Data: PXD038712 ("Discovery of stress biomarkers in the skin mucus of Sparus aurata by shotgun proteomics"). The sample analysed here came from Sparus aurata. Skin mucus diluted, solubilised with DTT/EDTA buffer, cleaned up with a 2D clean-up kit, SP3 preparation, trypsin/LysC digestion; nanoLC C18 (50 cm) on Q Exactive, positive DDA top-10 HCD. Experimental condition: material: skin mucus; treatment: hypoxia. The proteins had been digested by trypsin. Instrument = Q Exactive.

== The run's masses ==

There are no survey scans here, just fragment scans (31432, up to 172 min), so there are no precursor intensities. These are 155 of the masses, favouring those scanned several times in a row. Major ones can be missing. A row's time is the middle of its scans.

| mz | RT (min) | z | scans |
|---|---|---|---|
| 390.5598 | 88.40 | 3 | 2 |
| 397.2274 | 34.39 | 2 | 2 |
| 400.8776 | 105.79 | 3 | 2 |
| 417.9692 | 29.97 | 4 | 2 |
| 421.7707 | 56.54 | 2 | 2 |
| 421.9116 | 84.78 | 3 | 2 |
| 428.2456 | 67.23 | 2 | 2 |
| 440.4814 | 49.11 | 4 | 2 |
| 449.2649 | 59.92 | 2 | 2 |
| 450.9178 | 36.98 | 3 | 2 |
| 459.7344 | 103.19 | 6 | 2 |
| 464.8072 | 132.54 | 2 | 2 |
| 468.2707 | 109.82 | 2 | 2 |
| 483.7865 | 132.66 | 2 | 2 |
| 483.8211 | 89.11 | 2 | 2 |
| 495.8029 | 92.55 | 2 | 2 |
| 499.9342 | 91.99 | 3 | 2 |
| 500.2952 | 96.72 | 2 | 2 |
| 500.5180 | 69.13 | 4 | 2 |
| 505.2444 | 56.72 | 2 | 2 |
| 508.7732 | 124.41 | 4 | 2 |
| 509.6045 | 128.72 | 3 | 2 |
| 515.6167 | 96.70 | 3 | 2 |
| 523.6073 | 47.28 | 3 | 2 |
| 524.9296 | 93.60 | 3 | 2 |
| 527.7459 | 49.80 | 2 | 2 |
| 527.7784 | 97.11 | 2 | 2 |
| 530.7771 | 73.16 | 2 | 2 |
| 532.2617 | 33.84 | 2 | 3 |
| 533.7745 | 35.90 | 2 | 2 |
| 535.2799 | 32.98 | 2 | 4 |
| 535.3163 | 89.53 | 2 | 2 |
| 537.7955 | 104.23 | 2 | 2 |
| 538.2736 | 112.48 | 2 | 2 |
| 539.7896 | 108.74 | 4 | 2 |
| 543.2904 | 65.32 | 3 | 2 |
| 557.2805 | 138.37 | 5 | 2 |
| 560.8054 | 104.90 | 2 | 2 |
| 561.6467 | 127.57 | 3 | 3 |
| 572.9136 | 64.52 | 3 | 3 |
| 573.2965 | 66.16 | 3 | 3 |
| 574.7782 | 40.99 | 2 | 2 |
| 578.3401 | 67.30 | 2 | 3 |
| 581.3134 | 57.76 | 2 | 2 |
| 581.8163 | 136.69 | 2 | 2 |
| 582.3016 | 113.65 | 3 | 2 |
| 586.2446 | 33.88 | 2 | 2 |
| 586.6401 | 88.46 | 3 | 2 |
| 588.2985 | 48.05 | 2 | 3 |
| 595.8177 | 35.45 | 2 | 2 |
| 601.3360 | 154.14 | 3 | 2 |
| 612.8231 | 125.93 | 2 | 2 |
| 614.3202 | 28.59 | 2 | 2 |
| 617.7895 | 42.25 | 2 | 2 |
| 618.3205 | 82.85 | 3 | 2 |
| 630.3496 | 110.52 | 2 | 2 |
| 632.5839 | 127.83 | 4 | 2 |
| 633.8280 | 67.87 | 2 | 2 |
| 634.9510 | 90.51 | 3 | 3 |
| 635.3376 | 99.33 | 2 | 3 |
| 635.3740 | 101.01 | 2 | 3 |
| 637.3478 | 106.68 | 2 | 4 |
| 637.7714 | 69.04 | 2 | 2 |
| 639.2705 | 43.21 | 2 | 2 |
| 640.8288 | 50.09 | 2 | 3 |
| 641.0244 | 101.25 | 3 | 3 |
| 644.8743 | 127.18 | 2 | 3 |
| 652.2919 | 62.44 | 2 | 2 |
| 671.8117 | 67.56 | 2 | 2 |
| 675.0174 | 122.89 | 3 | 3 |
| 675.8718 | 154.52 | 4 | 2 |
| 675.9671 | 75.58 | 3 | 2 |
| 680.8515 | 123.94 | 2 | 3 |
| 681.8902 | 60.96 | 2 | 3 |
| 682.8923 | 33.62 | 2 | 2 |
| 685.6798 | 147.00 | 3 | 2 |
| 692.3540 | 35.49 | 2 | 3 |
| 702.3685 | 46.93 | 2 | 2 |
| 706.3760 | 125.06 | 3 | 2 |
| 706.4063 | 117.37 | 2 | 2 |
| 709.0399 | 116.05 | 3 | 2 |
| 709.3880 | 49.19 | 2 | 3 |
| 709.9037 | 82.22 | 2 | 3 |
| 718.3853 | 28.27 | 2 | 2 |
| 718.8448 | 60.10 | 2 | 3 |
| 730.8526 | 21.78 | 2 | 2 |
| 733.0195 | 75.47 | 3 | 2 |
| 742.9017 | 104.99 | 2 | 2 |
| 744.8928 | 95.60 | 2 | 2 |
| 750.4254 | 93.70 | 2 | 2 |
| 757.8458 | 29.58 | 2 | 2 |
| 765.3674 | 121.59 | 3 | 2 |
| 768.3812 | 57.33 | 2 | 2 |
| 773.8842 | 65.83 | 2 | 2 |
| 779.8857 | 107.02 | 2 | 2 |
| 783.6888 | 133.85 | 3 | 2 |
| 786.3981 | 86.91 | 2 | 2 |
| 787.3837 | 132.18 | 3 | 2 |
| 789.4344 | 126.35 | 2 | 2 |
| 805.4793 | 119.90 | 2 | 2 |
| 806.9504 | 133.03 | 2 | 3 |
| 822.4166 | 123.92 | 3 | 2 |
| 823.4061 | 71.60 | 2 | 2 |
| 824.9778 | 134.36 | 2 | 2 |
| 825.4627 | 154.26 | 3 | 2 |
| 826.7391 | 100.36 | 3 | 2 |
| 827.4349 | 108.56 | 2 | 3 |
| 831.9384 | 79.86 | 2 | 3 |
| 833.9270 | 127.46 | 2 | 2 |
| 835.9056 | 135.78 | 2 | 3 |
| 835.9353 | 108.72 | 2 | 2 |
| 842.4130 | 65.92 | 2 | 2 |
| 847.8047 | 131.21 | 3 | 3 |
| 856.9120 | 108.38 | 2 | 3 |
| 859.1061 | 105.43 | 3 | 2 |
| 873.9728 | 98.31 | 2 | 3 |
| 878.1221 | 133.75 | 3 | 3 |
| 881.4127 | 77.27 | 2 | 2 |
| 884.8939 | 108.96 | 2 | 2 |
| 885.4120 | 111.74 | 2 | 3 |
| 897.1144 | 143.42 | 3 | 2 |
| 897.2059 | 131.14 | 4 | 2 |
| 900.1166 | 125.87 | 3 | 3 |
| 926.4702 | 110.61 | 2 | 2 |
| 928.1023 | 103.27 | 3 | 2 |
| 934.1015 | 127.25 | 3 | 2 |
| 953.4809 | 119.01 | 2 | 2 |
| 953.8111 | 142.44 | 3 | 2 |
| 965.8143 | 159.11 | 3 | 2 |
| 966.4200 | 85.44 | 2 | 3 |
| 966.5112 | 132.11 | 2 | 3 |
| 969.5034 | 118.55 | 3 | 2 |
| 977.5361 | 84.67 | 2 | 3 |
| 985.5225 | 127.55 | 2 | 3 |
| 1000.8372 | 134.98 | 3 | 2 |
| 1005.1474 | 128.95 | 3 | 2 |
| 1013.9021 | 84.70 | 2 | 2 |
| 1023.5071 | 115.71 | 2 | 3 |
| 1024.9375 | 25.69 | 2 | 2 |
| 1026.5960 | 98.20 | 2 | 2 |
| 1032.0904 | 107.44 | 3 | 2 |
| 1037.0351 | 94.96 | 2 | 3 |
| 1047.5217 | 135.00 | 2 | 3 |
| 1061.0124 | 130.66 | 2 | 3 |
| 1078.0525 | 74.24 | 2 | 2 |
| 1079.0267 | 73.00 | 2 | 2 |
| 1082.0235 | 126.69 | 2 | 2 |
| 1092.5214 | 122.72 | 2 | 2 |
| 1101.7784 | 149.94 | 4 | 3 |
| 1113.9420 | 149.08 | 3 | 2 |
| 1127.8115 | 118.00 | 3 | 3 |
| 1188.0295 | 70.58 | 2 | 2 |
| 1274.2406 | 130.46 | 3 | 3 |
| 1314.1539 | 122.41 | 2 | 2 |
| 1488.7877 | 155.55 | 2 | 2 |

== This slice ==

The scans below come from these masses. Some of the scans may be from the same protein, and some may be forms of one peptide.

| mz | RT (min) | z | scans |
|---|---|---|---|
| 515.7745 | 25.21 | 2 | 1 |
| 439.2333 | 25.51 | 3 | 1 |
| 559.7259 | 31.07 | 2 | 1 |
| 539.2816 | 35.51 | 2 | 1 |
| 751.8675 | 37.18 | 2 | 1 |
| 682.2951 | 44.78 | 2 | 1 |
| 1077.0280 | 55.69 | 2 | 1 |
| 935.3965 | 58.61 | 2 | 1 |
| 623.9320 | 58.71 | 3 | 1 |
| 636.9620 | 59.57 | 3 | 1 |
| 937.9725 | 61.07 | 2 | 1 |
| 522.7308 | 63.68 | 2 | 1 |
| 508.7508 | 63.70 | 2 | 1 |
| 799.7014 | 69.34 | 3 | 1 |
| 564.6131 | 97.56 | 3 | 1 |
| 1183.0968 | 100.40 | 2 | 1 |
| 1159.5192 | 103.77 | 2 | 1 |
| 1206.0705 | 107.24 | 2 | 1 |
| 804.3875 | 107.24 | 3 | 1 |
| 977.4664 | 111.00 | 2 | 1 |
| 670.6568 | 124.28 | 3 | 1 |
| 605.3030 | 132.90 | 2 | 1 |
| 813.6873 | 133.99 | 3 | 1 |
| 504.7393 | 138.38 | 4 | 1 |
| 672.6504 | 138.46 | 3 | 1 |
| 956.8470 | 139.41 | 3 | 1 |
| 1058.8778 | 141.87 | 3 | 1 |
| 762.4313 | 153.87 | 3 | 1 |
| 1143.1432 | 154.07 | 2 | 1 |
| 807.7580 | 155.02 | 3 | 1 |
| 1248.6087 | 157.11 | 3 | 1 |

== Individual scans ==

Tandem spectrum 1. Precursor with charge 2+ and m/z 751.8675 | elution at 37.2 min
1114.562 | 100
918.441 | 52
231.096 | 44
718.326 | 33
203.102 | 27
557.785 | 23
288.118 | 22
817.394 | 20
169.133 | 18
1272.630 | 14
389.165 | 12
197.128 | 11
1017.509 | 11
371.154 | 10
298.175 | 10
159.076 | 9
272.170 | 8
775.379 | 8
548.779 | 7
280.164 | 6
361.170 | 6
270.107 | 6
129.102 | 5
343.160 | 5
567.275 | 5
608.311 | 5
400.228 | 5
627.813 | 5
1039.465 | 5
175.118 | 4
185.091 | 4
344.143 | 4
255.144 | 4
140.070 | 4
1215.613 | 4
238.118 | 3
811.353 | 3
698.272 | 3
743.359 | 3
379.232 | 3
Assigned peaks: y1 +R 175.118; y2 +P 272.170; y4 +GA 400.228; y7 +C[Carbamidomethyl]GT 718.326; y8 +V 817.394; y9 +T 918.441; y10 +V 1017.509; y11 +P 1114.562; y11^2 557.785; y12 +T 1215.613; y12^2 608.311; y13 +G 1272.630; b2 +TE 231.096; b3 +G 288.118; b4 +T 389.165; y2-NH3 255.144; y11-H2O^2 548.779; y13-H2O^2 627.813; b3-H2O 270.107; b4-H2O 371.154; b6-H2O 567.275; a2 203.102; a4 361.170; GT internal 159.076; PV-CO internal 169.133; PV internal 197.128; TPV-H2O internal 280.164; TPV internal 298.175
Plausible peptides:
#1 TEGTPVTVC[Carbamidomethyl]GTGAPR - 0.99

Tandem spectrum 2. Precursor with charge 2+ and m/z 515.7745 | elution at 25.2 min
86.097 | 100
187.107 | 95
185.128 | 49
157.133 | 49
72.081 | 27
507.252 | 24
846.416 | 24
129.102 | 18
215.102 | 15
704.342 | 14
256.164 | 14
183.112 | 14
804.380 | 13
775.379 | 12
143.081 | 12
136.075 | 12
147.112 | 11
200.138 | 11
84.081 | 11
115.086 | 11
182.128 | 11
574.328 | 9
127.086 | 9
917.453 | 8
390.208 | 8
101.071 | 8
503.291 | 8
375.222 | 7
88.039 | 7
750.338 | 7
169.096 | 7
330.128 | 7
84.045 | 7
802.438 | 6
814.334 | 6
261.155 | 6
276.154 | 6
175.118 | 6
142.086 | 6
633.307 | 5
Assigned peaks: y1 +K 147.112; y2 +E 276.154; y3 +V 375.222; y5 +EE 633.307; y6 +A 704.342; y7 +A 775.379; y8 +A 846.416; y9 +A 917.453; b2 +LA 185.128; b3 +A 256.164; y1-H2O 129.102; a2 157.133; AA-CO internal 115.086; AA internal 143.081; AEE internal 330.128; Imm-V 72.081; Imm-E-H2O 84.045; Imm-K-NH3 84.081; Imm-L/I 86.097
Plausible peptides:
#1 LAAAAEEVEK - 0.99
Likely interfering peptide: QVDDALQSR [z=2] - y1 175.118; y3 390.208; y4 503.291; y5 574.328; y7 804.380

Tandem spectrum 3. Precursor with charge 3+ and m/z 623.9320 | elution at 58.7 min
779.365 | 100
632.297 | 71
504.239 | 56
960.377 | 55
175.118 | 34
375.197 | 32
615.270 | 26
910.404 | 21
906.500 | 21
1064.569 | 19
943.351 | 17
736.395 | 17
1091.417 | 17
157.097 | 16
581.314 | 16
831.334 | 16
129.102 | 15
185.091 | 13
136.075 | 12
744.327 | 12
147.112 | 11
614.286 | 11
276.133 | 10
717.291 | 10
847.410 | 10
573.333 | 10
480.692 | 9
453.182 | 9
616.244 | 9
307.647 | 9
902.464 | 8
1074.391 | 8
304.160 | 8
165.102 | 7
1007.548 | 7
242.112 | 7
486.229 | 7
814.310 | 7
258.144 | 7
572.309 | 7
Assigned peaks: y1 +R 175.118; y2 +E 304.160; y3 +A 375.197; y4 +E 504.239; y5 +Q 632.297; y6 +F 779.365; y7 +M 910.404; b5 453.182; b6 +Y 616.244; b7 +T 717.291; b8 +N 831.334; b9 +E 960.377; b9^2 480.692; b10 +M 1091.417; y4-H2O 486.229; y5-H2O 614.286; y5-NH3 615.270; y5-H2O^2 307.647; b8-NH3 814.310; b9-NH3 943.351; b10-NH3 1074.391; FQ internal 276.133; Imm-Y 136.075
Plausible peptides:
#1 NGGSHYTNEMFQEAER - 0.99
Likely interfering peptide: SPGTGLYANLQK [z=2] - y1 147.112; b2 185.091; b3 242.112; y5 573.333; y6 736.395; y8 906.500; y9 1007.548; y10 1064.569

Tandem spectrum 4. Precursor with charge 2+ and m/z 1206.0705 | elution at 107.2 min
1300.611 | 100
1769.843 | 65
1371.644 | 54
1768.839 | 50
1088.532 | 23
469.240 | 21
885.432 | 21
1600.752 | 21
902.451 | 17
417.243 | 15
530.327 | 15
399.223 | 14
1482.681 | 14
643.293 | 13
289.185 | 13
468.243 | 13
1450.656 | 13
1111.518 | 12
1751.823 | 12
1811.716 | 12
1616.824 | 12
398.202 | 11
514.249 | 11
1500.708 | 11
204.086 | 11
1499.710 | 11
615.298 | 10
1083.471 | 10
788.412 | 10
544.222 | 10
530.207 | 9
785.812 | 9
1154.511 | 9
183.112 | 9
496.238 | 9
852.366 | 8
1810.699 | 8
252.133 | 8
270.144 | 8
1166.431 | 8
Assigned peaks: y3 +AAK 289.185; y4 +Q 417.243; y5 +L 530.327; y7 +EE 788.412; y8 +N 902.451; y9 +W 1088.532; y11 +PD 1300.611; y12 +A 1371.644; y13 +Q 1499.710; y14 +T 1600.752; y16 +PA 1768.839; b4 399.223; b5 +D 514.249; b6 +E 643.293; b11 1111.518; y8-NH3 885.432; y13-NH3 1482.681; y16-NH3 1751.823; b5-H2O 496.238; a6 615.298; PAT-H2O internal 252.133; PAT internal 270.144; PATQ internal 398.202; PATQA internal 469.240; y13 iso1 1500.708; y16 iso1 1769.843
Plausible peptides:
#1 LGVEDEPATQAPDWNEELQAAK - 0.99

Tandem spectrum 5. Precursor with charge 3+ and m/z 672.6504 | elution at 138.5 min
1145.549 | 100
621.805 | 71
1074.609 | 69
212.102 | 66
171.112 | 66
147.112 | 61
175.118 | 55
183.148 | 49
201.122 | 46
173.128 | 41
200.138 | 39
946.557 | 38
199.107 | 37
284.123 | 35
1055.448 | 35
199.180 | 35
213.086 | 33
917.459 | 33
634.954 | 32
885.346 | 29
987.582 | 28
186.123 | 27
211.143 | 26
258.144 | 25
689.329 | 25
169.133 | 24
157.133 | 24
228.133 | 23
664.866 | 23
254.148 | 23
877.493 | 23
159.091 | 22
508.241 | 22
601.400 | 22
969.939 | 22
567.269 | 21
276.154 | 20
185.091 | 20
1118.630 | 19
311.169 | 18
Assigned peaks: y1 +K 147.112; y2 +E 276.154; y4 +TM 508.241; y7 +DMM 885.346; y9 +GI 1055.448; y16^3 634.954; b2 +LP 211.143; b12^2 689.329; y2-H2O 258.144; a2 183.148
Plausible peptides:
#1 LPEHLSHFGIDMMTMEK - 0.90

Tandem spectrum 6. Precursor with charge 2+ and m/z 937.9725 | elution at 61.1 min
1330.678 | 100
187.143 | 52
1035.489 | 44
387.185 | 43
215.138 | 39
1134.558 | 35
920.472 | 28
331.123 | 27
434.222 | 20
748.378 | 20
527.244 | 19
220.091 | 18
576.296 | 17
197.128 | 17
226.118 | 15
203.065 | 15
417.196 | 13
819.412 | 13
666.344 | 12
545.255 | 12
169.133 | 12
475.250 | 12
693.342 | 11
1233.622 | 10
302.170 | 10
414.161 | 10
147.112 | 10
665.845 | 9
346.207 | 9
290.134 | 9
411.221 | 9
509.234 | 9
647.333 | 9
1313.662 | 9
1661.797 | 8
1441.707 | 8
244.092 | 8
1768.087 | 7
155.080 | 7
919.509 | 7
Assigned peaks: y1 +K 147.112; y3 +QA 346.207; y4 +E 475.250; y5 +T 576.296; y6 +A 647.333; y7 +T 748.378; y8 +A 819.412; y9 +T 920.472; y10 +D 1035.489; y11 +V 1134.558; y12 +V 1233.622; y13 +P 1330.678; y13^2 665.845; b2 +TL 215.138; b3 +S 302.170; b4 +D 417.196; b5 +Q 545.255; y13-NH3 1313.662; y14-NH3 1441.707; b2-H2O 197.128; b5-H2O 527.244; a2 187.143; SD internal 203.065; QP internal 226.118; DQ internal 244.092; SDQ internal 331.123; VDTA internal 387.185; PVVD internal 411.221; y13^2 iso1 666.344
Plausible peptides:
#1 TLSDQPVVDTATATEQAK - 0.99

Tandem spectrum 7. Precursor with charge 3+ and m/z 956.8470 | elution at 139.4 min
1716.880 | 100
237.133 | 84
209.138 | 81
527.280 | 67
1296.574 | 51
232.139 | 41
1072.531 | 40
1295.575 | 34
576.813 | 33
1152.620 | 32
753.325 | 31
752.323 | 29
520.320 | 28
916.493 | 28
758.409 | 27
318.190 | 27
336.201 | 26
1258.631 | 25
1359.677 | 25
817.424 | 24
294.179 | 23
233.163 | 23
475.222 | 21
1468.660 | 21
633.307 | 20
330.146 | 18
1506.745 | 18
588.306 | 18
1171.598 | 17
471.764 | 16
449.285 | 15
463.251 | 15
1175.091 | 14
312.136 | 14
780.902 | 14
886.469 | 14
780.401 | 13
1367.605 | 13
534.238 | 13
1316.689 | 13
Assigned peaks: y2 +GR 232.139; y5 +GAD 475.222; y6 +L 588.306; y8 +GL 758.409; y9 +Q 886.469; y11 +DA 1072.531; y12 +V 1171.598; y13 +S 1258.631; y14 +T 1359.677; y15 +F 1506.745; y17 +PL 1716.880; y23^2 1175.091; y26^2 +VLA 1316.689; b2 +HV 237.133; b3 +V 336.201; b4 +L 449.285; b5 +A 520.320; b9^2 463.251; b10^2 +Q 527.280; b11 +V 1152.620; b11^2 576.813; b3-H2O 318.190; a2 209.138; PNGHQ internal 534.238; PNGHQV internal 633.307
Plausible peptides:
#1 HVVLAPNGHQVPLFTSVDAQGLLGADGR - 0.90

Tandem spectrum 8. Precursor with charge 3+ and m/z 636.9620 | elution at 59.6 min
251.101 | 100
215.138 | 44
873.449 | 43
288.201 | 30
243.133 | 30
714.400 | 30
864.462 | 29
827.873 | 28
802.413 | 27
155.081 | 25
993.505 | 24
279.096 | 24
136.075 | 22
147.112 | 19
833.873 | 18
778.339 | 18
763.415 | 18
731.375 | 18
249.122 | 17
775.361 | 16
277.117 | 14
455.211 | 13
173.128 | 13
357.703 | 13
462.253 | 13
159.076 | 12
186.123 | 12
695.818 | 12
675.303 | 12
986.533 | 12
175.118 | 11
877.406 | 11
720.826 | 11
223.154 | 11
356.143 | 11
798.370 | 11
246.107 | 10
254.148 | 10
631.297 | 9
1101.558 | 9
Assigned peaks: y1 +K 147.112; y6 731.375; y7 +A 802.413; y8 +A 873.449; y9 +I 986.533; y10 +D 1101.558; y11^2 +C[Carbamidomethyl] 631.297; y12^2 +E 695.818; y14^2 +FE 833.873; b2 +IE 243.133; a2 215.138
Plausible peptides:
#1 IEFEEC[Carbamidomethyl]DIAANEANRK - 0.99

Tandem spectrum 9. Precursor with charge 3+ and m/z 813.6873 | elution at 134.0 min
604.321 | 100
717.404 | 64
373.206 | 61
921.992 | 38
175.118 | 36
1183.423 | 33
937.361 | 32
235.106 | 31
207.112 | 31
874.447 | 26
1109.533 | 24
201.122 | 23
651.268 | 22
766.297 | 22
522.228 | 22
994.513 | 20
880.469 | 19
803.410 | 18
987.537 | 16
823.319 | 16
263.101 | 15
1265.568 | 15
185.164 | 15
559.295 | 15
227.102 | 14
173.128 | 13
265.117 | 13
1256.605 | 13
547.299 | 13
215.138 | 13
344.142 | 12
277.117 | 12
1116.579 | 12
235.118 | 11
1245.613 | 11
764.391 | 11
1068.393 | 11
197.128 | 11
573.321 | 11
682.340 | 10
Assigned peaks: no ion series assigned
Plausible peptides: unassigned

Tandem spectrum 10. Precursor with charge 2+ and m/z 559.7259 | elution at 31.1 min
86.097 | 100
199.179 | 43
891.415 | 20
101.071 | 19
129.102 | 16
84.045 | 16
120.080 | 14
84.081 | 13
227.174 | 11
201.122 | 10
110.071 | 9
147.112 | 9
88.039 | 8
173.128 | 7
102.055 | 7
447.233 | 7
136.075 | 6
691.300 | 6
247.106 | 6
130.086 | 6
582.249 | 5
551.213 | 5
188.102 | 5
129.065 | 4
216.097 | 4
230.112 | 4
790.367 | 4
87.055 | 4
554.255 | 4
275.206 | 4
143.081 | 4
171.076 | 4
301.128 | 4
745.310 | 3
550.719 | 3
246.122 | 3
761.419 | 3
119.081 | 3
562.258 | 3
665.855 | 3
Assigned peaks: y1 +K 147.112; y4 +C[Carbamidomethyl]ED 551.213; y1-H2O 129.102; y1-NH3 130.086; a1 101.071; precursor-H2O^2 550.719; Imm-E-H2O 84.045; Imm-K-NH3 84.081; Imm-D 88.039; Imm-E 102.055; Imm-F 120.080; Imm-Y 136.075
Plausible peptides:
#1 QYFEC[Carbamidomethyl]EDK - 0.90
Likely interfering peptide: IITVEDHYK [z=2] - b2 227.174; y3 447.233; y4 562.258; y5 691.300; y6 790.367; y7 891.415

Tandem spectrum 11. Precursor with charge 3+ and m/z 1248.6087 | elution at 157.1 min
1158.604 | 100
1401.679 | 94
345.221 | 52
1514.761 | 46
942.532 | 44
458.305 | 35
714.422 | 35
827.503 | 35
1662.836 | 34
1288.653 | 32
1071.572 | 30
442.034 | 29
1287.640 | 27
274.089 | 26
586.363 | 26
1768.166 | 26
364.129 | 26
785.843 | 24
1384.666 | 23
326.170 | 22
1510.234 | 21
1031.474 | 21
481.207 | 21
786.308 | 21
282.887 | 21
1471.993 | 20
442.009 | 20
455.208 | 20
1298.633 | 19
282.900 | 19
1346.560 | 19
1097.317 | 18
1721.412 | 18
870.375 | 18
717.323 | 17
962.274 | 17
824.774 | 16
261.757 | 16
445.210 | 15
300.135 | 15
Assigned peaks: y3 +VAR 345.221; y4 +L 458.305; y5 +Q 586.363; y6 +Q 714.422; y7 +L 827.503; y8 +D 942.532; y9 +E 1071.572; y10 +S 1158.604; y11 +E 1287.640; y12 +N 1401.679; y13 +L 1514.761; b4 481.207; y12-NH3 1384.666; b3-H2O 364.129; PID internal 326.170; PIDE internal 455.208; y11 iso1 1288.653
Plausible peptides:
#1 YSMVLFTGGDLLEDSPIDEFLNESEDLQQLVAR - 0.90

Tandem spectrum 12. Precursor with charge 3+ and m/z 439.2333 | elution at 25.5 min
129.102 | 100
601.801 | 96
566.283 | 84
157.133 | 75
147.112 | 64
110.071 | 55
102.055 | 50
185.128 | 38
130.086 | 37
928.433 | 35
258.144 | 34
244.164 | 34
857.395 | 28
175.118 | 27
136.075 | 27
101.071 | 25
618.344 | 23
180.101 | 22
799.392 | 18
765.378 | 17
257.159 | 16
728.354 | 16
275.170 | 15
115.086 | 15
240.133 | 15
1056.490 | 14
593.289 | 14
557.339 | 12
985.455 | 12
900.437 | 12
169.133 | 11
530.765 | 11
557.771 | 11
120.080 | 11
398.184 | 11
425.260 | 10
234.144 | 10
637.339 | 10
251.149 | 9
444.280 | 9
Assigned peaks: y1 +K 147.112; y2 +Q 275.170; y8^2 530.765; y9^2 +A 566.283; y10^2 +A 601.801; b2 +LA 185.128; y1-H2O 129.102; y1-NH3 130.086; y2-H2O 257.159; y2-NH3 258.144; y9-NH3^2 557.771; y10-NH3^2 593.289; a2 157.133; Imm-Q 101.071; Imm-E 102.055
Plausible peptides:
#1 LAALREEEEQK - 0.99

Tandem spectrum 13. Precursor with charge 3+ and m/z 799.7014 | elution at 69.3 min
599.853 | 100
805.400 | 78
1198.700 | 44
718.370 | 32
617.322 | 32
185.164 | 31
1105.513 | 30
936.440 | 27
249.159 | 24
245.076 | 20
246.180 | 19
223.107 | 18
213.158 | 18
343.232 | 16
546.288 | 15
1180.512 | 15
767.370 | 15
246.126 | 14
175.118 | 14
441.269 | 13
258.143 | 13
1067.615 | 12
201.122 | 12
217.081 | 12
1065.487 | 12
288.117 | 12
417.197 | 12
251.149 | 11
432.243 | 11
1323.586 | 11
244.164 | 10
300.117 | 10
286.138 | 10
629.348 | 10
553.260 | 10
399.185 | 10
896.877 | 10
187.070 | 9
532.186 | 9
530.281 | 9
Assigned peaks: y2 +VK 246.180; y4 +GE 432.243; y5 +N 546.288; y6 +A 617.322; y7 +T 718.370; y8 +S 805.400; y9 +M 936.440; y10 +E 1065.487; y11 +D 1180.512; b2 +IV 213.158; b5 +TSE 530.281; b6 +V 629.348; a2 185.164; GEV internal 286.138; TGE internal 288.117; VTSE internal 417.197
Plausible peptides:
#1 IVTSEVTATGEEDEMSTANGEVK - 0.99

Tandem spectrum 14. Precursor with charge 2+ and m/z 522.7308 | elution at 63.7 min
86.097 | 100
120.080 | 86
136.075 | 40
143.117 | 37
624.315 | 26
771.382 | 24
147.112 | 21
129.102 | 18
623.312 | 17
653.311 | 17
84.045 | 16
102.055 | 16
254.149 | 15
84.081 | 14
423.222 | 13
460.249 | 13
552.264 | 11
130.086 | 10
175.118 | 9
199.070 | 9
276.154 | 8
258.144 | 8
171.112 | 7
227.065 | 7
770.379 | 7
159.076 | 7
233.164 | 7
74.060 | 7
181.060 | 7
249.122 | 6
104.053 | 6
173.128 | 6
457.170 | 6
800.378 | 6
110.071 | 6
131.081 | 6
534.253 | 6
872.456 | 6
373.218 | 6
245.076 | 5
Assigned peaks: y1 +K 147.112; y2 +E 276.154; y3 +F 423.222; y4 +E 552.264; y5 +T 653.311; y6 +F 800.378; b2 +ED 245.076; y1-H2O 129.102; y1-NH3 130.086; y2-H2O 258.144; y4-H2O 534.253; b2-H2O 227.065; a1 102.055; Imm-T 74.060; Imm-E-H2O 84.045; Imm-K-NH3 84.081; Imm-F 120.080
Plausible peptides:
#1 EDFTEFEK - 0.99
Likely interfering peptide: ASLFYSPTR [z=2] - b2 159.076; y1 175.118; y3 373.218; y4 460.249; y5 623.312; y6 770.379

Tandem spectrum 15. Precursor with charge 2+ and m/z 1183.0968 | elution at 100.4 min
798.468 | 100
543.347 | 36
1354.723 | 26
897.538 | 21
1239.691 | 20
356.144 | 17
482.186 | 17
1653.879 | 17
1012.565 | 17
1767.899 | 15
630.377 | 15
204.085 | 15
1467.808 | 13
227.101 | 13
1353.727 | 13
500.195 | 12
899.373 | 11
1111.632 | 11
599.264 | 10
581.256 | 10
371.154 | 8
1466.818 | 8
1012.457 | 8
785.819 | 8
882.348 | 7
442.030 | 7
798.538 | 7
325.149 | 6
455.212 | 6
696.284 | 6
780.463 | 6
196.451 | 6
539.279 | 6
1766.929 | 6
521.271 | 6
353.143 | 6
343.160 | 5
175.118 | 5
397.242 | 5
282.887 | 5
Assigned peaks: y5 543.347; y6 +S 630.377; y8 +PA 798.468; y9 +V 897.538; y10 +D 1012.565; y11 +V 1111.632; y13 +GA 1239.691; y14 +N 1353.727; y15 +I 1466.818; y18 +NGE 1766.929; b4 371.154; b5 +E 500.195; b6 +V 599.264; b9 +NGE 899.373; b10 +I 1012.457; y8-H2O 780.463; b4-H2O 353.143; b5-H2O 482.186; b6-H2O 581.256; b7-NH3 696.284; b9-NH3 882.348; a4 343.160; PE internal 227.101; PEE internal 356.144; PSVL internal 397.242; PEEV internal 455.212; PASPSV internal 539.279
Plausible peptides:
#1 SGPEEVNGEINGAVDVPASPSVLK - 0.99

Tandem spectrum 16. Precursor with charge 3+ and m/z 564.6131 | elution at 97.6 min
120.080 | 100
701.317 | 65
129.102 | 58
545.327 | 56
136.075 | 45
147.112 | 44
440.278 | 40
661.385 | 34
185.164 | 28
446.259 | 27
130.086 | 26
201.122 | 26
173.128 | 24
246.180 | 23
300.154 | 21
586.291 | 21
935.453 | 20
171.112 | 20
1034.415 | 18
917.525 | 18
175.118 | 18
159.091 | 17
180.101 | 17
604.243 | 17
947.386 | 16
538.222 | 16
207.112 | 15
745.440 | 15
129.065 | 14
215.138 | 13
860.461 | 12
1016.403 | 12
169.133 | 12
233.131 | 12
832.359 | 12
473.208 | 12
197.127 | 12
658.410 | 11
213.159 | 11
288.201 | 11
Assigned peaks: no ion series assigned
Plausible peptides: unassigned

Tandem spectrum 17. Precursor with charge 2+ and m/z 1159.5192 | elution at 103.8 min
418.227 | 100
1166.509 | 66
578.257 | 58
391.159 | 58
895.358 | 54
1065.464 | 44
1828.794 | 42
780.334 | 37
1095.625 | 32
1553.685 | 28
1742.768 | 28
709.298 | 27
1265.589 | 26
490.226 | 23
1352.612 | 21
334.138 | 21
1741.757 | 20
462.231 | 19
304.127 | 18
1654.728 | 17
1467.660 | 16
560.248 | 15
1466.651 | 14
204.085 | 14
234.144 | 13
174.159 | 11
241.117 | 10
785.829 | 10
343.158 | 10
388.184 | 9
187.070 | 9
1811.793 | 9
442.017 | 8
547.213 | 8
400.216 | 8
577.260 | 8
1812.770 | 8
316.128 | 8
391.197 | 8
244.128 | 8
Assigned peaks: y2 +SK 234.144; y4 +PS 418.227; y5 +C[Carbamidomethyl] 578.257; y6 +M 709.298; y7 +A 780.334; y8 +D 895.358; y10 +GI 1065.464; y11 +T 1166.509; y12 +V 1265.589; y13 +S 1352.612; y14 +N 1466.651; y15 +S 1553.685; y16 +T 1654.728; y17 +S 1741.757; y18 +S 1828.794; b2 +DA 187.070; b3 +F 334.138; b4 +G 391.159; b5 +V 490.226; b6 +S 577.260; y4-H2O 400.216; y5-H2O 560.248; b3-H2O 316.128; a5 462.231; GVS internal 244.128; FGVS internal 391.197; y14 iso1 1467.660; y17 iso1 1742.768
Plausible peptides:
#1 DAFGVSSTSNSVTGIDAMC[Carbamidomethyl]PSSK - 0.99

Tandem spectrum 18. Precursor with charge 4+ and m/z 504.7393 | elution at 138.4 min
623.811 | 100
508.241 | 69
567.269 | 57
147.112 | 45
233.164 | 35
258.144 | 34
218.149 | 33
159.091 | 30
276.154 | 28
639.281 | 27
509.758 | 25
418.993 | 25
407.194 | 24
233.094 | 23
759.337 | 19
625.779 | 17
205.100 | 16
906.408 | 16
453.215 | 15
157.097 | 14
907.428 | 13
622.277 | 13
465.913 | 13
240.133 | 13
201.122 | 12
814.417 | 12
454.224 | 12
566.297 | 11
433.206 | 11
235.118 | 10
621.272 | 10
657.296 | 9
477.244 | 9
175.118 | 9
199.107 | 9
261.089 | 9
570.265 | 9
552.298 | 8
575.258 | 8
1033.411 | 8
Same neutral mass as scan 5, at another charge and at about the same time. The peaks in common include scan 5's y1, y2 and y4.
Assigned peaks: y1 +K 147.112; y2 +E 276.154; y3 +M 407.194; y4 +T 508.241; y5 +M 639.281; b4 477.244; b7 +LSH 814.417; b9^2 +FG 509.758; b10^2 +I 566.297; b11^2 +D 623.811; y2-H2O 258.144; y5-H2O 621.272; LS internal 201.122; MT-CO internal 205.100; MT internal 233.094; ME internal 261.089; FGID internal 433.206
Plausible peptides:
#1 LPEHLSHFGIDMMTMEK - 0.99

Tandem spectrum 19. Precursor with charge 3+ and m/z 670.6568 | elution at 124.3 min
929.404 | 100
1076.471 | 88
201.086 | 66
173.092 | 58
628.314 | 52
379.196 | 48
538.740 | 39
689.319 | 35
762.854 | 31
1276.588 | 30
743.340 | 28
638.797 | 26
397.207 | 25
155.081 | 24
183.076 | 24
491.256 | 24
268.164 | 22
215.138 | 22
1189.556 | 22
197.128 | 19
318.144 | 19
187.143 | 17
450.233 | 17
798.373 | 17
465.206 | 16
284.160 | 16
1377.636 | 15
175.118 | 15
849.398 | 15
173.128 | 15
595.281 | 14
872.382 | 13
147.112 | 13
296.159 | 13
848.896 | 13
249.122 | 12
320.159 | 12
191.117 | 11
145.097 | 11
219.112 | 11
Assigned peaks: y1 +R 175.118; y4 +SQT 491.256; y5 +H 628.314; y6 +D 743.340; y7 +E 872.382; y8 +G 929.404; y8^2 465.206; y9 +F 1076.471; y9^2 538.740; y10 +L 1189.556; y10^2 595.281; y11 +S 1276.588; y11^2 638.797; y12 +T 1377.636; y12^2 689.319; y13^2 +F 762.854; y14^2 +A 798.373; y15^2 +T 848.896; b2 +EA 201.086; b2-H2O 183.076; b3-H2O 296.159; b4-H2O 397.207; a2 173.092; LT-CO internal 187.143; AF-CO internal 191.117; LT-H2O internal 197.128; LT internal 215.138; AF internal 219.112; FT internal 249.122; TAF internal 320.159; y15^2 iso1 849.398
Plausible peptides:
#1 EALTAFTSLFGEDHSQTR - 0.99

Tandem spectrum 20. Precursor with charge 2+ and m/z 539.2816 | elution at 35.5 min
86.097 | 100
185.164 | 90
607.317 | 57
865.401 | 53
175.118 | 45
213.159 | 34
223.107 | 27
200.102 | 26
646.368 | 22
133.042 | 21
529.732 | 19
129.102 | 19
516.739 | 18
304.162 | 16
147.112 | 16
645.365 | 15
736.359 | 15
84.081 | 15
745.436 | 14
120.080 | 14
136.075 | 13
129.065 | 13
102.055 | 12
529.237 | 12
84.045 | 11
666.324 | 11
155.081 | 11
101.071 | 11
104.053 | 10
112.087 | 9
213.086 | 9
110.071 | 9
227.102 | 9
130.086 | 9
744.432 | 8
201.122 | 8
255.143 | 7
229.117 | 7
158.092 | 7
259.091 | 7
Assigned peaks: y1 +R 175.118; y5 607.317; y5^2 304.162; y6 +E 736.359; y7 +E 865.401; b2 +LV 213.159; y1-NH3 158.092; a2 185.164; VE-CO internal 201.122; EP internal 227.102; VE internal 229.117; EE internal 259.091; Imm-E-H2O 84.045; Imm-L/I 86.097; Imm-E 102.055; Imm-R-NH3 112.087; Imm-Y 136.075
Plausible peptides:
#1 LVEEPYTAR - 0.99

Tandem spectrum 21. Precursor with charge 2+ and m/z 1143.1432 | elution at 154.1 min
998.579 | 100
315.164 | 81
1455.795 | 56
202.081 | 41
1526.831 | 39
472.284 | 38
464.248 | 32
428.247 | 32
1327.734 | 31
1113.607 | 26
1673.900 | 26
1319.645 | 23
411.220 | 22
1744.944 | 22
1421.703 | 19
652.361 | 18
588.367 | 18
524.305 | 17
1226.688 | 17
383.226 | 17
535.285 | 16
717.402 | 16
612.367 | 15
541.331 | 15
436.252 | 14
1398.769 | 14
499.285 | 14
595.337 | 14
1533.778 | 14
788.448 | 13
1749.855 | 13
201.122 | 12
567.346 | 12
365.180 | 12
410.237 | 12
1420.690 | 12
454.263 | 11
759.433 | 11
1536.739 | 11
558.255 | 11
Assigned peaks: y5 588.367; y6 +E 717.402; y7 +A 788.448; y9 +PL 998.579; y10 +D 1113.607; y11 +L 1226.688; y12 +T 1327.734; y13 +A 1398.769; y14 +G 1455.795; y15 +A 1526.831; y16 +F 1673.900; y17 +A 1744.944; b2 +SN 202.081; b3 +L 315.164; b4 +L 428.247; b5 +L 541.331; b6 +A 612.367; b7 +F 759.433; b4-H2O 410.237; b4-NH3 411.220; b5-NH3 524.305; b6-NH3 595.337; SI internal 201.122; PLAELQ internal 652.361
Plausible peptides:
#1 SNLLLAFAGATLDPLAELQSIK - 0.99

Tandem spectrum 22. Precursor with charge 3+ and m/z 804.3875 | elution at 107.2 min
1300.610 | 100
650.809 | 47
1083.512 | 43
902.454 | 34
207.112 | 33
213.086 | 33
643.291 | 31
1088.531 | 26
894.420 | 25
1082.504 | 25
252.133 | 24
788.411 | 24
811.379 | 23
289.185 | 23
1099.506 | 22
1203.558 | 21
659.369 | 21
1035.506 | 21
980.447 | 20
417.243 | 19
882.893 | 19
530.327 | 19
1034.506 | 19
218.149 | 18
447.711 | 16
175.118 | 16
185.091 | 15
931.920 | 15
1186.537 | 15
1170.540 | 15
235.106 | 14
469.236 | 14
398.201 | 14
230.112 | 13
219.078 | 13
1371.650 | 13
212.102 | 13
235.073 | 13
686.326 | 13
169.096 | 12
The same neutral mass as scan 4, in a different charge state and at about the same time. Shared peaks include scan 4's y3, y4, y5, y7, y8, y9, y11 and y12.
Assigned peaks: y2 +AK 218.149; y3 +A 289.185; y4 +Q 417.243; y5 +L 530.327; y6 +E 659.369; y7 +E 788.411; y8 +N 902.454; y9 +W 1088.531; y10 +D 1203.558; y11 +P 1300.610; y11^2 650.809; y12 +A 1371.650; y12^2 686.326; b6 643.291; b8 +PA 811.379; y10-NH3 1186.537; b9-H2O 894.420; PA internal 169.096; PD-CO internal 185.091; TQ-H2O internal 212.102; PD internal 213.086; TQ internal 230.112; PATQ internal 398.201; PATQA internal 469.236
Plausible peptides:
#1 LGVEDEPATQAPDWNEELQAAK - 0.99

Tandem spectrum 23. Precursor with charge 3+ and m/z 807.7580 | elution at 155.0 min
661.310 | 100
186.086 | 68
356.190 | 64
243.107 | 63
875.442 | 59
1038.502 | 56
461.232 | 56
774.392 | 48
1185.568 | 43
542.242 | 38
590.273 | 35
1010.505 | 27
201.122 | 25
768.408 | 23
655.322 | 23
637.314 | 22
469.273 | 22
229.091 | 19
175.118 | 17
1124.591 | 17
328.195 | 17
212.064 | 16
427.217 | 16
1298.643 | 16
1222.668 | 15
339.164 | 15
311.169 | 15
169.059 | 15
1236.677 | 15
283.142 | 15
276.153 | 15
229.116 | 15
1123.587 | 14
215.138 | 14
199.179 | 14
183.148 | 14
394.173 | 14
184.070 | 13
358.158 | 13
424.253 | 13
Assigned peaks: y2 +EK 276.153; y4 +GQ 461.232; y5 +E 590.273; y6 +A 661.310; y7 +I 774.392; y8 +T 875.442; y9 +Y 1038.502; y10 +F 1185.568; y11 +L 1298.643; b2 +NA 186.086; b3 +G 243.107; b4 +I 356.190; b5 +L 469.273; b10 1010.505; b11 +L 1123.587; b12 +L 1236.677; b2-NH3 169.059; b4-NH3 339.164; a4 328.195; SL internal 201.122; TI internal 215.138; DL internal 229.116; LED internal 358.158; PSLE internal 427.217; PSLED internal 542.242; PSLEDL internal 655.322; b11 iso1 1124.591
Plausible peptides:
#1 NAGILPSLEDLLFYTIAEGQEK - 0.99

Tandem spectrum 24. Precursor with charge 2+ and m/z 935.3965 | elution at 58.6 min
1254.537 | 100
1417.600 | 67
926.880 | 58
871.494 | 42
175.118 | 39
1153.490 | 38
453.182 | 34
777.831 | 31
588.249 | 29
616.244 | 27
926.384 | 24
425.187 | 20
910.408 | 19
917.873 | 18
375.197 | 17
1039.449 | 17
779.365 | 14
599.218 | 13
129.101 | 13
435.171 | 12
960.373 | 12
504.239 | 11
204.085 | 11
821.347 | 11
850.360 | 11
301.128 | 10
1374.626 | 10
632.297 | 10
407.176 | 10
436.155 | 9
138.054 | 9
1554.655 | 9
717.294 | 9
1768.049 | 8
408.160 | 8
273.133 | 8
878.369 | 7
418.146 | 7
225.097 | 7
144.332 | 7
The same neutral mass as scan 3, in a different charge state and at about the same time. Recurring here: scan 3's b7, b9, y1, y3, y4, y5, y6 and y7.
Assigned peaks: y1 +R 175.118; y3 +AE 375.197; y4 +E 504.239; y5 +Q 632.297; y6 +F 779.365; y7 +M 910.408; y8 +E 1039.449; y9 +N 1153.490; y10 +T 1254.537; y11 +Y 1417.600; y12 +H 1554.655; y12^2 777.831; y13^2 +S 821.347; y15^2 +GG 878.369; b5 453.182; b6 +Y 616.244; b7 +T 717.294; b9 +NE 960.373; b5-H2O 435.171; b5-NH3 436.155; b6-NH3 599.218; a5 425.187; a6 588.249; precursor-H2O^2 926.384; precursor-NH3^2 926.880; SH internal 225.097; HY-CO internal 273.133; HY internal 301.128; MFQ internal 407.176; EMF internal 408.160
Plausible peptides:
#1 NGGSHYTNEMFQEAER - 0.99

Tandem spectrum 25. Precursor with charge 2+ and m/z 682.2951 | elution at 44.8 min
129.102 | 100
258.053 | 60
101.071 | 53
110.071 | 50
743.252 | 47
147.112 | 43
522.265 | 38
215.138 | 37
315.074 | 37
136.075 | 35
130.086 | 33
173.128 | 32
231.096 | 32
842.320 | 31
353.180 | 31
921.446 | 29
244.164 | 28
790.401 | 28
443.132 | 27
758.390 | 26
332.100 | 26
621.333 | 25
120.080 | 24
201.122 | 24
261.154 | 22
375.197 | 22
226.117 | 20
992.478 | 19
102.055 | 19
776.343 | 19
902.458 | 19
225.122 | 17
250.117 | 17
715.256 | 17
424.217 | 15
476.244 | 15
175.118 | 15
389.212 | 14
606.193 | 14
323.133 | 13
Assigned peaks: y1 +K 147.112; y2 +N 261.154; y3 +N 375.197; y4 +F 522.265; y5 +V 621.333; y6 +H 758.390; y7 +Y 921.446; b2 +C[Carbamidomethyl]N[Ammonia-loss] 258.053; b3 +G 315.074; b4 +Q 443.132; b5 +Y 606.193; b6 +H 743.252; b7 +V 842.320; y1-H2O 129.102; y1-NH3 130.086; a6 715.256; Imm-Q 101.071; Imm-H 110.071; Imm-F 120.080; Imm-Y 136.075
Plausible peptides:
#1 C[Carbamidomethyl]N[Ammonia-loss]GQYHVFNNK - 0.55
#2 C[Carbamidomethyl]NGQ[Ammonia-loss]YHVFNNK - 0.15
The fragments leave the site open.

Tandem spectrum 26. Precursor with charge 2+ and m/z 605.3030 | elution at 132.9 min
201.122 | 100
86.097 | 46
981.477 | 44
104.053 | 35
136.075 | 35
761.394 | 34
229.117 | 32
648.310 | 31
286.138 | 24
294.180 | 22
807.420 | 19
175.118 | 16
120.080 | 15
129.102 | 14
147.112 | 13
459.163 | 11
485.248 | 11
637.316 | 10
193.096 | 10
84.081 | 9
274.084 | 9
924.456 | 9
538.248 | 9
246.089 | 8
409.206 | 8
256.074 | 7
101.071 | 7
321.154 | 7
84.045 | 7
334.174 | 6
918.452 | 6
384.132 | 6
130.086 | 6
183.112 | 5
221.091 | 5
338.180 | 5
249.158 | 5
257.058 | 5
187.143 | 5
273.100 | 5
Assigned peaks: y1 +R 175.118; y2 +Y 338.180; y3 +F 485.248; y4 +Y 648.310; y5 +L 761.394; y6 +Y 924.456; y7 +G 981.477; b2 +DL 229.117; b3 +G 286.138; y2-NH3 321.154; a2 201.122; GY-CO internal 193.096; GY internal 221.091; LGY internal 334.174; Imm-L/I 86.097; Imm-F 120.080; Imm-Y 136.075
Plausible peptides:
#1 DLGYLYFYR - 0.99

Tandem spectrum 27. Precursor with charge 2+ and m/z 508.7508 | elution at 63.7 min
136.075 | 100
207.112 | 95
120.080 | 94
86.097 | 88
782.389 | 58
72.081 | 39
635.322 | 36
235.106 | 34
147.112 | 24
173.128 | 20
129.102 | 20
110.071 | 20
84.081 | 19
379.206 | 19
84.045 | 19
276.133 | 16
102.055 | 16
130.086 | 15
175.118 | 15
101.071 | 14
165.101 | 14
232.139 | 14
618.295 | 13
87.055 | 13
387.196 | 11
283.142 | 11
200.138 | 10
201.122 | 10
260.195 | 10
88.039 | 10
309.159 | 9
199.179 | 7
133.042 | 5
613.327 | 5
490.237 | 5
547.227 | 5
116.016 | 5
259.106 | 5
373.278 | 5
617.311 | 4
Assigned peaks: y1 +R 175.118; y2 +G 232.139; y3 +F 379.206; y5 +QQ 635.322; y6 +F 782.389; b2 +AY 235.106; y4-NH3 490.237; y5-NH3 618.295; a2 207.112; FQ internal 276.133; Imm-Q-NH3 84.045; Imm-Q 101.071; Imm-F 120.080; Imm-Y 136.075
Plausible peptides:
#1 AYFQQFGR - 0.99

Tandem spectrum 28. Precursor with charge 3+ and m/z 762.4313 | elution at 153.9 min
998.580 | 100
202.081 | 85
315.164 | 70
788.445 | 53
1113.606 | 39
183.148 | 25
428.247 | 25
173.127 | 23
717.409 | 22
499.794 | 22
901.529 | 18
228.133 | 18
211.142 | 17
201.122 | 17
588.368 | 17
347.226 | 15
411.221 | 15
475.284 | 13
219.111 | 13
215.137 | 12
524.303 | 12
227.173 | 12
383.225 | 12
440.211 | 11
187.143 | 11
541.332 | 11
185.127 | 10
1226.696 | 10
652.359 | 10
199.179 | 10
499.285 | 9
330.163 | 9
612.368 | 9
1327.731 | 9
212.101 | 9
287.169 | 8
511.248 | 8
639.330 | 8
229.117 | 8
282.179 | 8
Same neutral mass as scan 21, in a different charge state and at about the same time. Recurring here: that scan's b6, y5, y6, y7, y9, y10, y11 and y12.
Assigned peaks: y3 +SIK 347.226; y4 +Q 475.284; y5 +L 588.368; y6 +E 717.409; y7 +A 788.445; y8 +L 901.529; y9 +P 998.580; y9^2 499.794; y10 +D 1113.606; y11 +L 1226.696; y12 +T 1327.731; b2 +SN 202.081; b3 +L 315.164; b4 +L 428.247; b5 +L 541.332; b6 +A 612.368; b4-NH3 411.221; b5-NH3 524.303; a3 287.169; SI-CO internal 173.127; PL-CO internal 183.148; LA internal 185.127; TL-CO internal 187.143; LL-CO internal 199.179; SI internal 201.122; PL internal 211.142; TL internal 215.137; AF internal 219.111; LL internal 227.173; NL internal 228.133; LD internal 229.117; PLA internal 282.179; TLD internal 330.163; PLAELQ internal 652.359
Plausible peptides:
#1 SNLLLAFAGATLDPLAELQSIK - 0.99

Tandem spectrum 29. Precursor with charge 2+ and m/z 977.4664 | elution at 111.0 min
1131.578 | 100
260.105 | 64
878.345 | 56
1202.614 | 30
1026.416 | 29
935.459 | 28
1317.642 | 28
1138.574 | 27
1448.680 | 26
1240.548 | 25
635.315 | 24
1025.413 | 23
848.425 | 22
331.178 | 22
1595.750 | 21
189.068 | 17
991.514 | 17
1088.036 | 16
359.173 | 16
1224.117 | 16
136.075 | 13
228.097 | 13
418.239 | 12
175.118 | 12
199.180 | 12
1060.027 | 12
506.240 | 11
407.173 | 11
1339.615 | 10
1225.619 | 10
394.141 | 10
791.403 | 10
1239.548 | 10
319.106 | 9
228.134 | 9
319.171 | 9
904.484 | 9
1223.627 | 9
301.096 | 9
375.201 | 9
Assigned peaks: y7 635.315; y9 +GV 791.403; y10 +G 848.425; y11 +S 935.459; y13 +PV 1131.578; y14 +A 1202.614; y15 +D 1317.642; y16 +M 1448.680; y17 +F 1595.750; b2 +MG 189.068; b3 +A 260.105; b4 +V 359.173; b5 +F 506.240; y3-H2O 331.178; GAV internal 228.134; GAVF internal 375.201; FMD internal 394.141
Plausible peptides:
#1 MGAVFMDAPVSGGVGAASMAK - 0.99
Likely interfering peptide: GC[Carbamidomethyl]TMYVTLFPC[Carbamidomethyl]NEC[Carbamidomethyl]AK [z=2] - b3 319.106; y7 878.345; y8 1025.413; y10 1239.548

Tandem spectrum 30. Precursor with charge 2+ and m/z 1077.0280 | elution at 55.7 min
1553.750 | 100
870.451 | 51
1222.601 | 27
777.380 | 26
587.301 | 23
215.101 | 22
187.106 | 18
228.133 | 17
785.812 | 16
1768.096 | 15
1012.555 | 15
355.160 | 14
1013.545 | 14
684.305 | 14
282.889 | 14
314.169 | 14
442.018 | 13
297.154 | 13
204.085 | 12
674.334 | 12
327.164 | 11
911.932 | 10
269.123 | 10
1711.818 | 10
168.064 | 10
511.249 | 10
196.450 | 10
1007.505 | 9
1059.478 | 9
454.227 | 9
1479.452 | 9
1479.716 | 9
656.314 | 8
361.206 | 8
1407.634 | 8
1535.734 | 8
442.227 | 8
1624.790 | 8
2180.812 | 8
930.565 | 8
Assigned peaks: y3 +VDK 361.206; y5 +PE 587.301; y6 +S 674.334; y8 +PV 870.451; y9 +H 1007.505; y12 +GSA 1222.601; y15 +PAY 1553.750; y15^2 777.380; y16 +A 1624.790; y17 +S 1711.818; b2 +DV 215.101; b3 +V 314.169; b4 +Q 442.227; b15 1479.716; y15-H2O 1535.734; y18-NH3^2 911.932; b5-H2O 511.249; a2 187.106; VQ internal 228.133; SAPA internal 327.164
Plausible peptides:
#1 DVVQSAPAYGSAHPVSPEVDK - 0.99

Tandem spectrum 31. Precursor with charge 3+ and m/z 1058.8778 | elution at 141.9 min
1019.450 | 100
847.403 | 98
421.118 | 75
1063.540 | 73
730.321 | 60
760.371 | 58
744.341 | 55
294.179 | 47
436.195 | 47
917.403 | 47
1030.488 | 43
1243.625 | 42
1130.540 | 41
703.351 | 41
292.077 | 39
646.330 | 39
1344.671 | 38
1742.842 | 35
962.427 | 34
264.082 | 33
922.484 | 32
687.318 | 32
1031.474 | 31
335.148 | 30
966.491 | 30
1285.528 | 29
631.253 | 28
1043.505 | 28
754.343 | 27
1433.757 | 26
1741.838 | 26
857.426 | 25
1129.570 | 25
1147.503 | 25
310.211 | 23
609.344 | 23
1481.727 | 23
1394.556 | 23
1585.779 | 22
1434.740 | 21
Assigned peaks: y6 687.318; y7 +G 744.341; y8 +L 857.426; y9 +W 1043.505; y10 +S 1130.540; y11 +L 1243.625; y12 +T 1344.671; y13 +H 1481.727; y15 +PY 1741.838; b5 609.344; b13 1433.757; b17^2 966.491; PPV internal 294.179; y15 iso1 1742.842
Plausible peptides:
#1 NRPQLPPVEVMATPYHTLSWLGPPC[Carbamidomethyl]ASR - 0.90

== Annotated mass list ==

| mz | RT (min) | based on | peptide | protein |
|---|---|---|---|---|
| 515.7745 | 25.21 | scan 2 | LAAAAEEVEK | s100u |
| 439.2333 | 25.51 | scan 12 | LAALREEEEQK | Tripartite motif containing 35-12 (A0A671WMY2) |
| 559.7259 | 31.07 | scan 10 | QYFEC[Carbamidomethyl]EDK | TBCB |
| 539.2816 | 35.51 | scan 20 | LVEEPYTAR | si:ch211-166a6.5 |
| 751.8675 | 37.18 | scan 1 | TEGTPVTVC[Carbamidomethyl]GTGAPR | GFUS |
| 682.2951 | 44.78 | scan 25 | C[Carbamidomethyl]N[Ammonia-loss]GQYHVFNNK (uncertain) | GTPase IMAP family member 7-like (A0A671V9X4), if the peptide is right |
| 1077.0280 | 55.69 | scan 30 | DVVQSAPAYGSAHPVSPEVDK | PPA2 |
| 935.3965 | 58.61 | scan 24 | NGGSHYTNEMFQEAER | GTPase IMAP family member 7-like (A0A671V9X4) |
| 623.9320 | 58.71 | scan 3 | NGGSHYTNEMFQEAER | GTPase IMAP family member 7-like (A0A671V9X4) |
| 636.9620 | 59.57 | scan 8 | IEFEEC[Carbamidomethyl]DIAANEANRK | SH3BGRL |
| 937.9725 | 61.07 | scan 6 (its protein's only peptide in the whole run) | TLSDQPVVDTATATEQAK | NELFE (rests on one peptide) |
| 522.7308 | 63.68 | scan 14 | EDFTEFEK | EIF3J |
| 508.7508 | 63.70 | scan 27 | AYFQQFGR | GFUS |
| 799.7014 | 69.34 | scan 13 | IVTSEVTATGEEDEMSTANGEVK | si:ch211-166a6.5 |
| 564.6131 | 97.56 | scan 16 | no label | - |
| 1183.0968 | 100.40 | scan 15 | SGPEEVNGEINGAVDVPASPSVLK | si:ch211-166a6.5 |
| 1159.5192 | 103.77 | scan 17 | DAFGVSSTSNSVTGIDAMC[Carbamidomethyl]PSSK | EIF3J |
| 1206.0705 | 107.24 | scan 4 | LGVEDEPATQAPDWNEELQAAK | si:ch211-166a6.5 |
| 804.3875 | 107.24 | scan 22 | LGVEDEPATQAPDWNEELQAAK | si:ch211-166a6.5 |
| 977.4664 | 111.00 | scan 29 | MGAVFMDAPVSGGVGAASMAK | hibadha |
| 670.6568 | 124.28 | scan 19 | EALTAFTSLFGEDHSQTR | si:ch211-166a6.5 |
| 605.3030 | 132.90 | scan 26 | DLGYLYFYR | USP5 |
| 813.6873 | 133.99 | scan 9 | no label | - |
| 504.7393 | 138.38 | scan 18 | LPEHLSHFGIDMMTMEK | USP5 |
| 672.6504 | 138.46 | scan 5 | LPEHLSHFGIDMMTMEK | USP5 |
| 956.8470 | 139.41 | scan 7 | HVVLAPNGHQVPLFTSVDAQGLLGADGR | si:ch211-166a6.5 |
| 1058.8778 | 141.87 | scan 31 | NRPQLPPVEVMATPYHTLSWLGPPC[Carbamidomethyl]ASR | si:ch211-166a6.5 |
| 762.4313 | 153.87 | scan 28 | SNLLLAFAGATLDPLAELQSIK | si:ch211-166a6.5 |
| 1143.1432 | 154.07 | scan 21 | SNLLLAFAGATLDPLAELQSIK | si:ch211-166a6.5 |
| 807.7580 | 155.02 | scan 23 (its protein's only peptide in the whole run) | NAGILPSLEDLLFYTIAEGQEK | glsb (rests on one peptide) |
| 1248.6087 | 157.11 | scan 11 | YSMVLFTGGDLLEDSPIDEFLNESEDLQQLVAR | a variant or close relative of GTPase IMAP family member 7-like (A0A671V9X4) |

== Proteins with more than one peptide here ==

- Scans 1 and 27: 2 peptides of GDP-L-fucose synthase (GFUS, A0A671VRG1). These scans cover residues 209-216 and 253-267 of its 374 residues.
- Scans 3, 11 and 24: 2 peptides of GTPase IMAP family member 7-like (LOC115591705, A0A671V9X4) or of its close relatives. Scan 25 may belong here too.
- Scans 4, 7, 13, 15, 19, 20, 21, 22, 28 and 31: 8 peptides of Clustered mitochondria protein homolog (si:ch211-166a6.5, A0A671VX12). These scans cover residues 77-98, 108-116, 300-327, 336-357, 527-554, 1136-1153 and 1319-1365 of its 1405 residues.
- Scans 5, 18 and 26: 2 peptides of Ubiquitin carboxyl-terminal hydrolase (USP5, A0A671YFJ7). These scans cover residues 269-285 and 835-843 of its 847 residues.
- Scans 14 and 17: 2 peptides of Eukaryotic translation initiation factor 3 subunit J (EIF3J, A0A671VB97). These scans cover residues 220-250 of its 346 residues.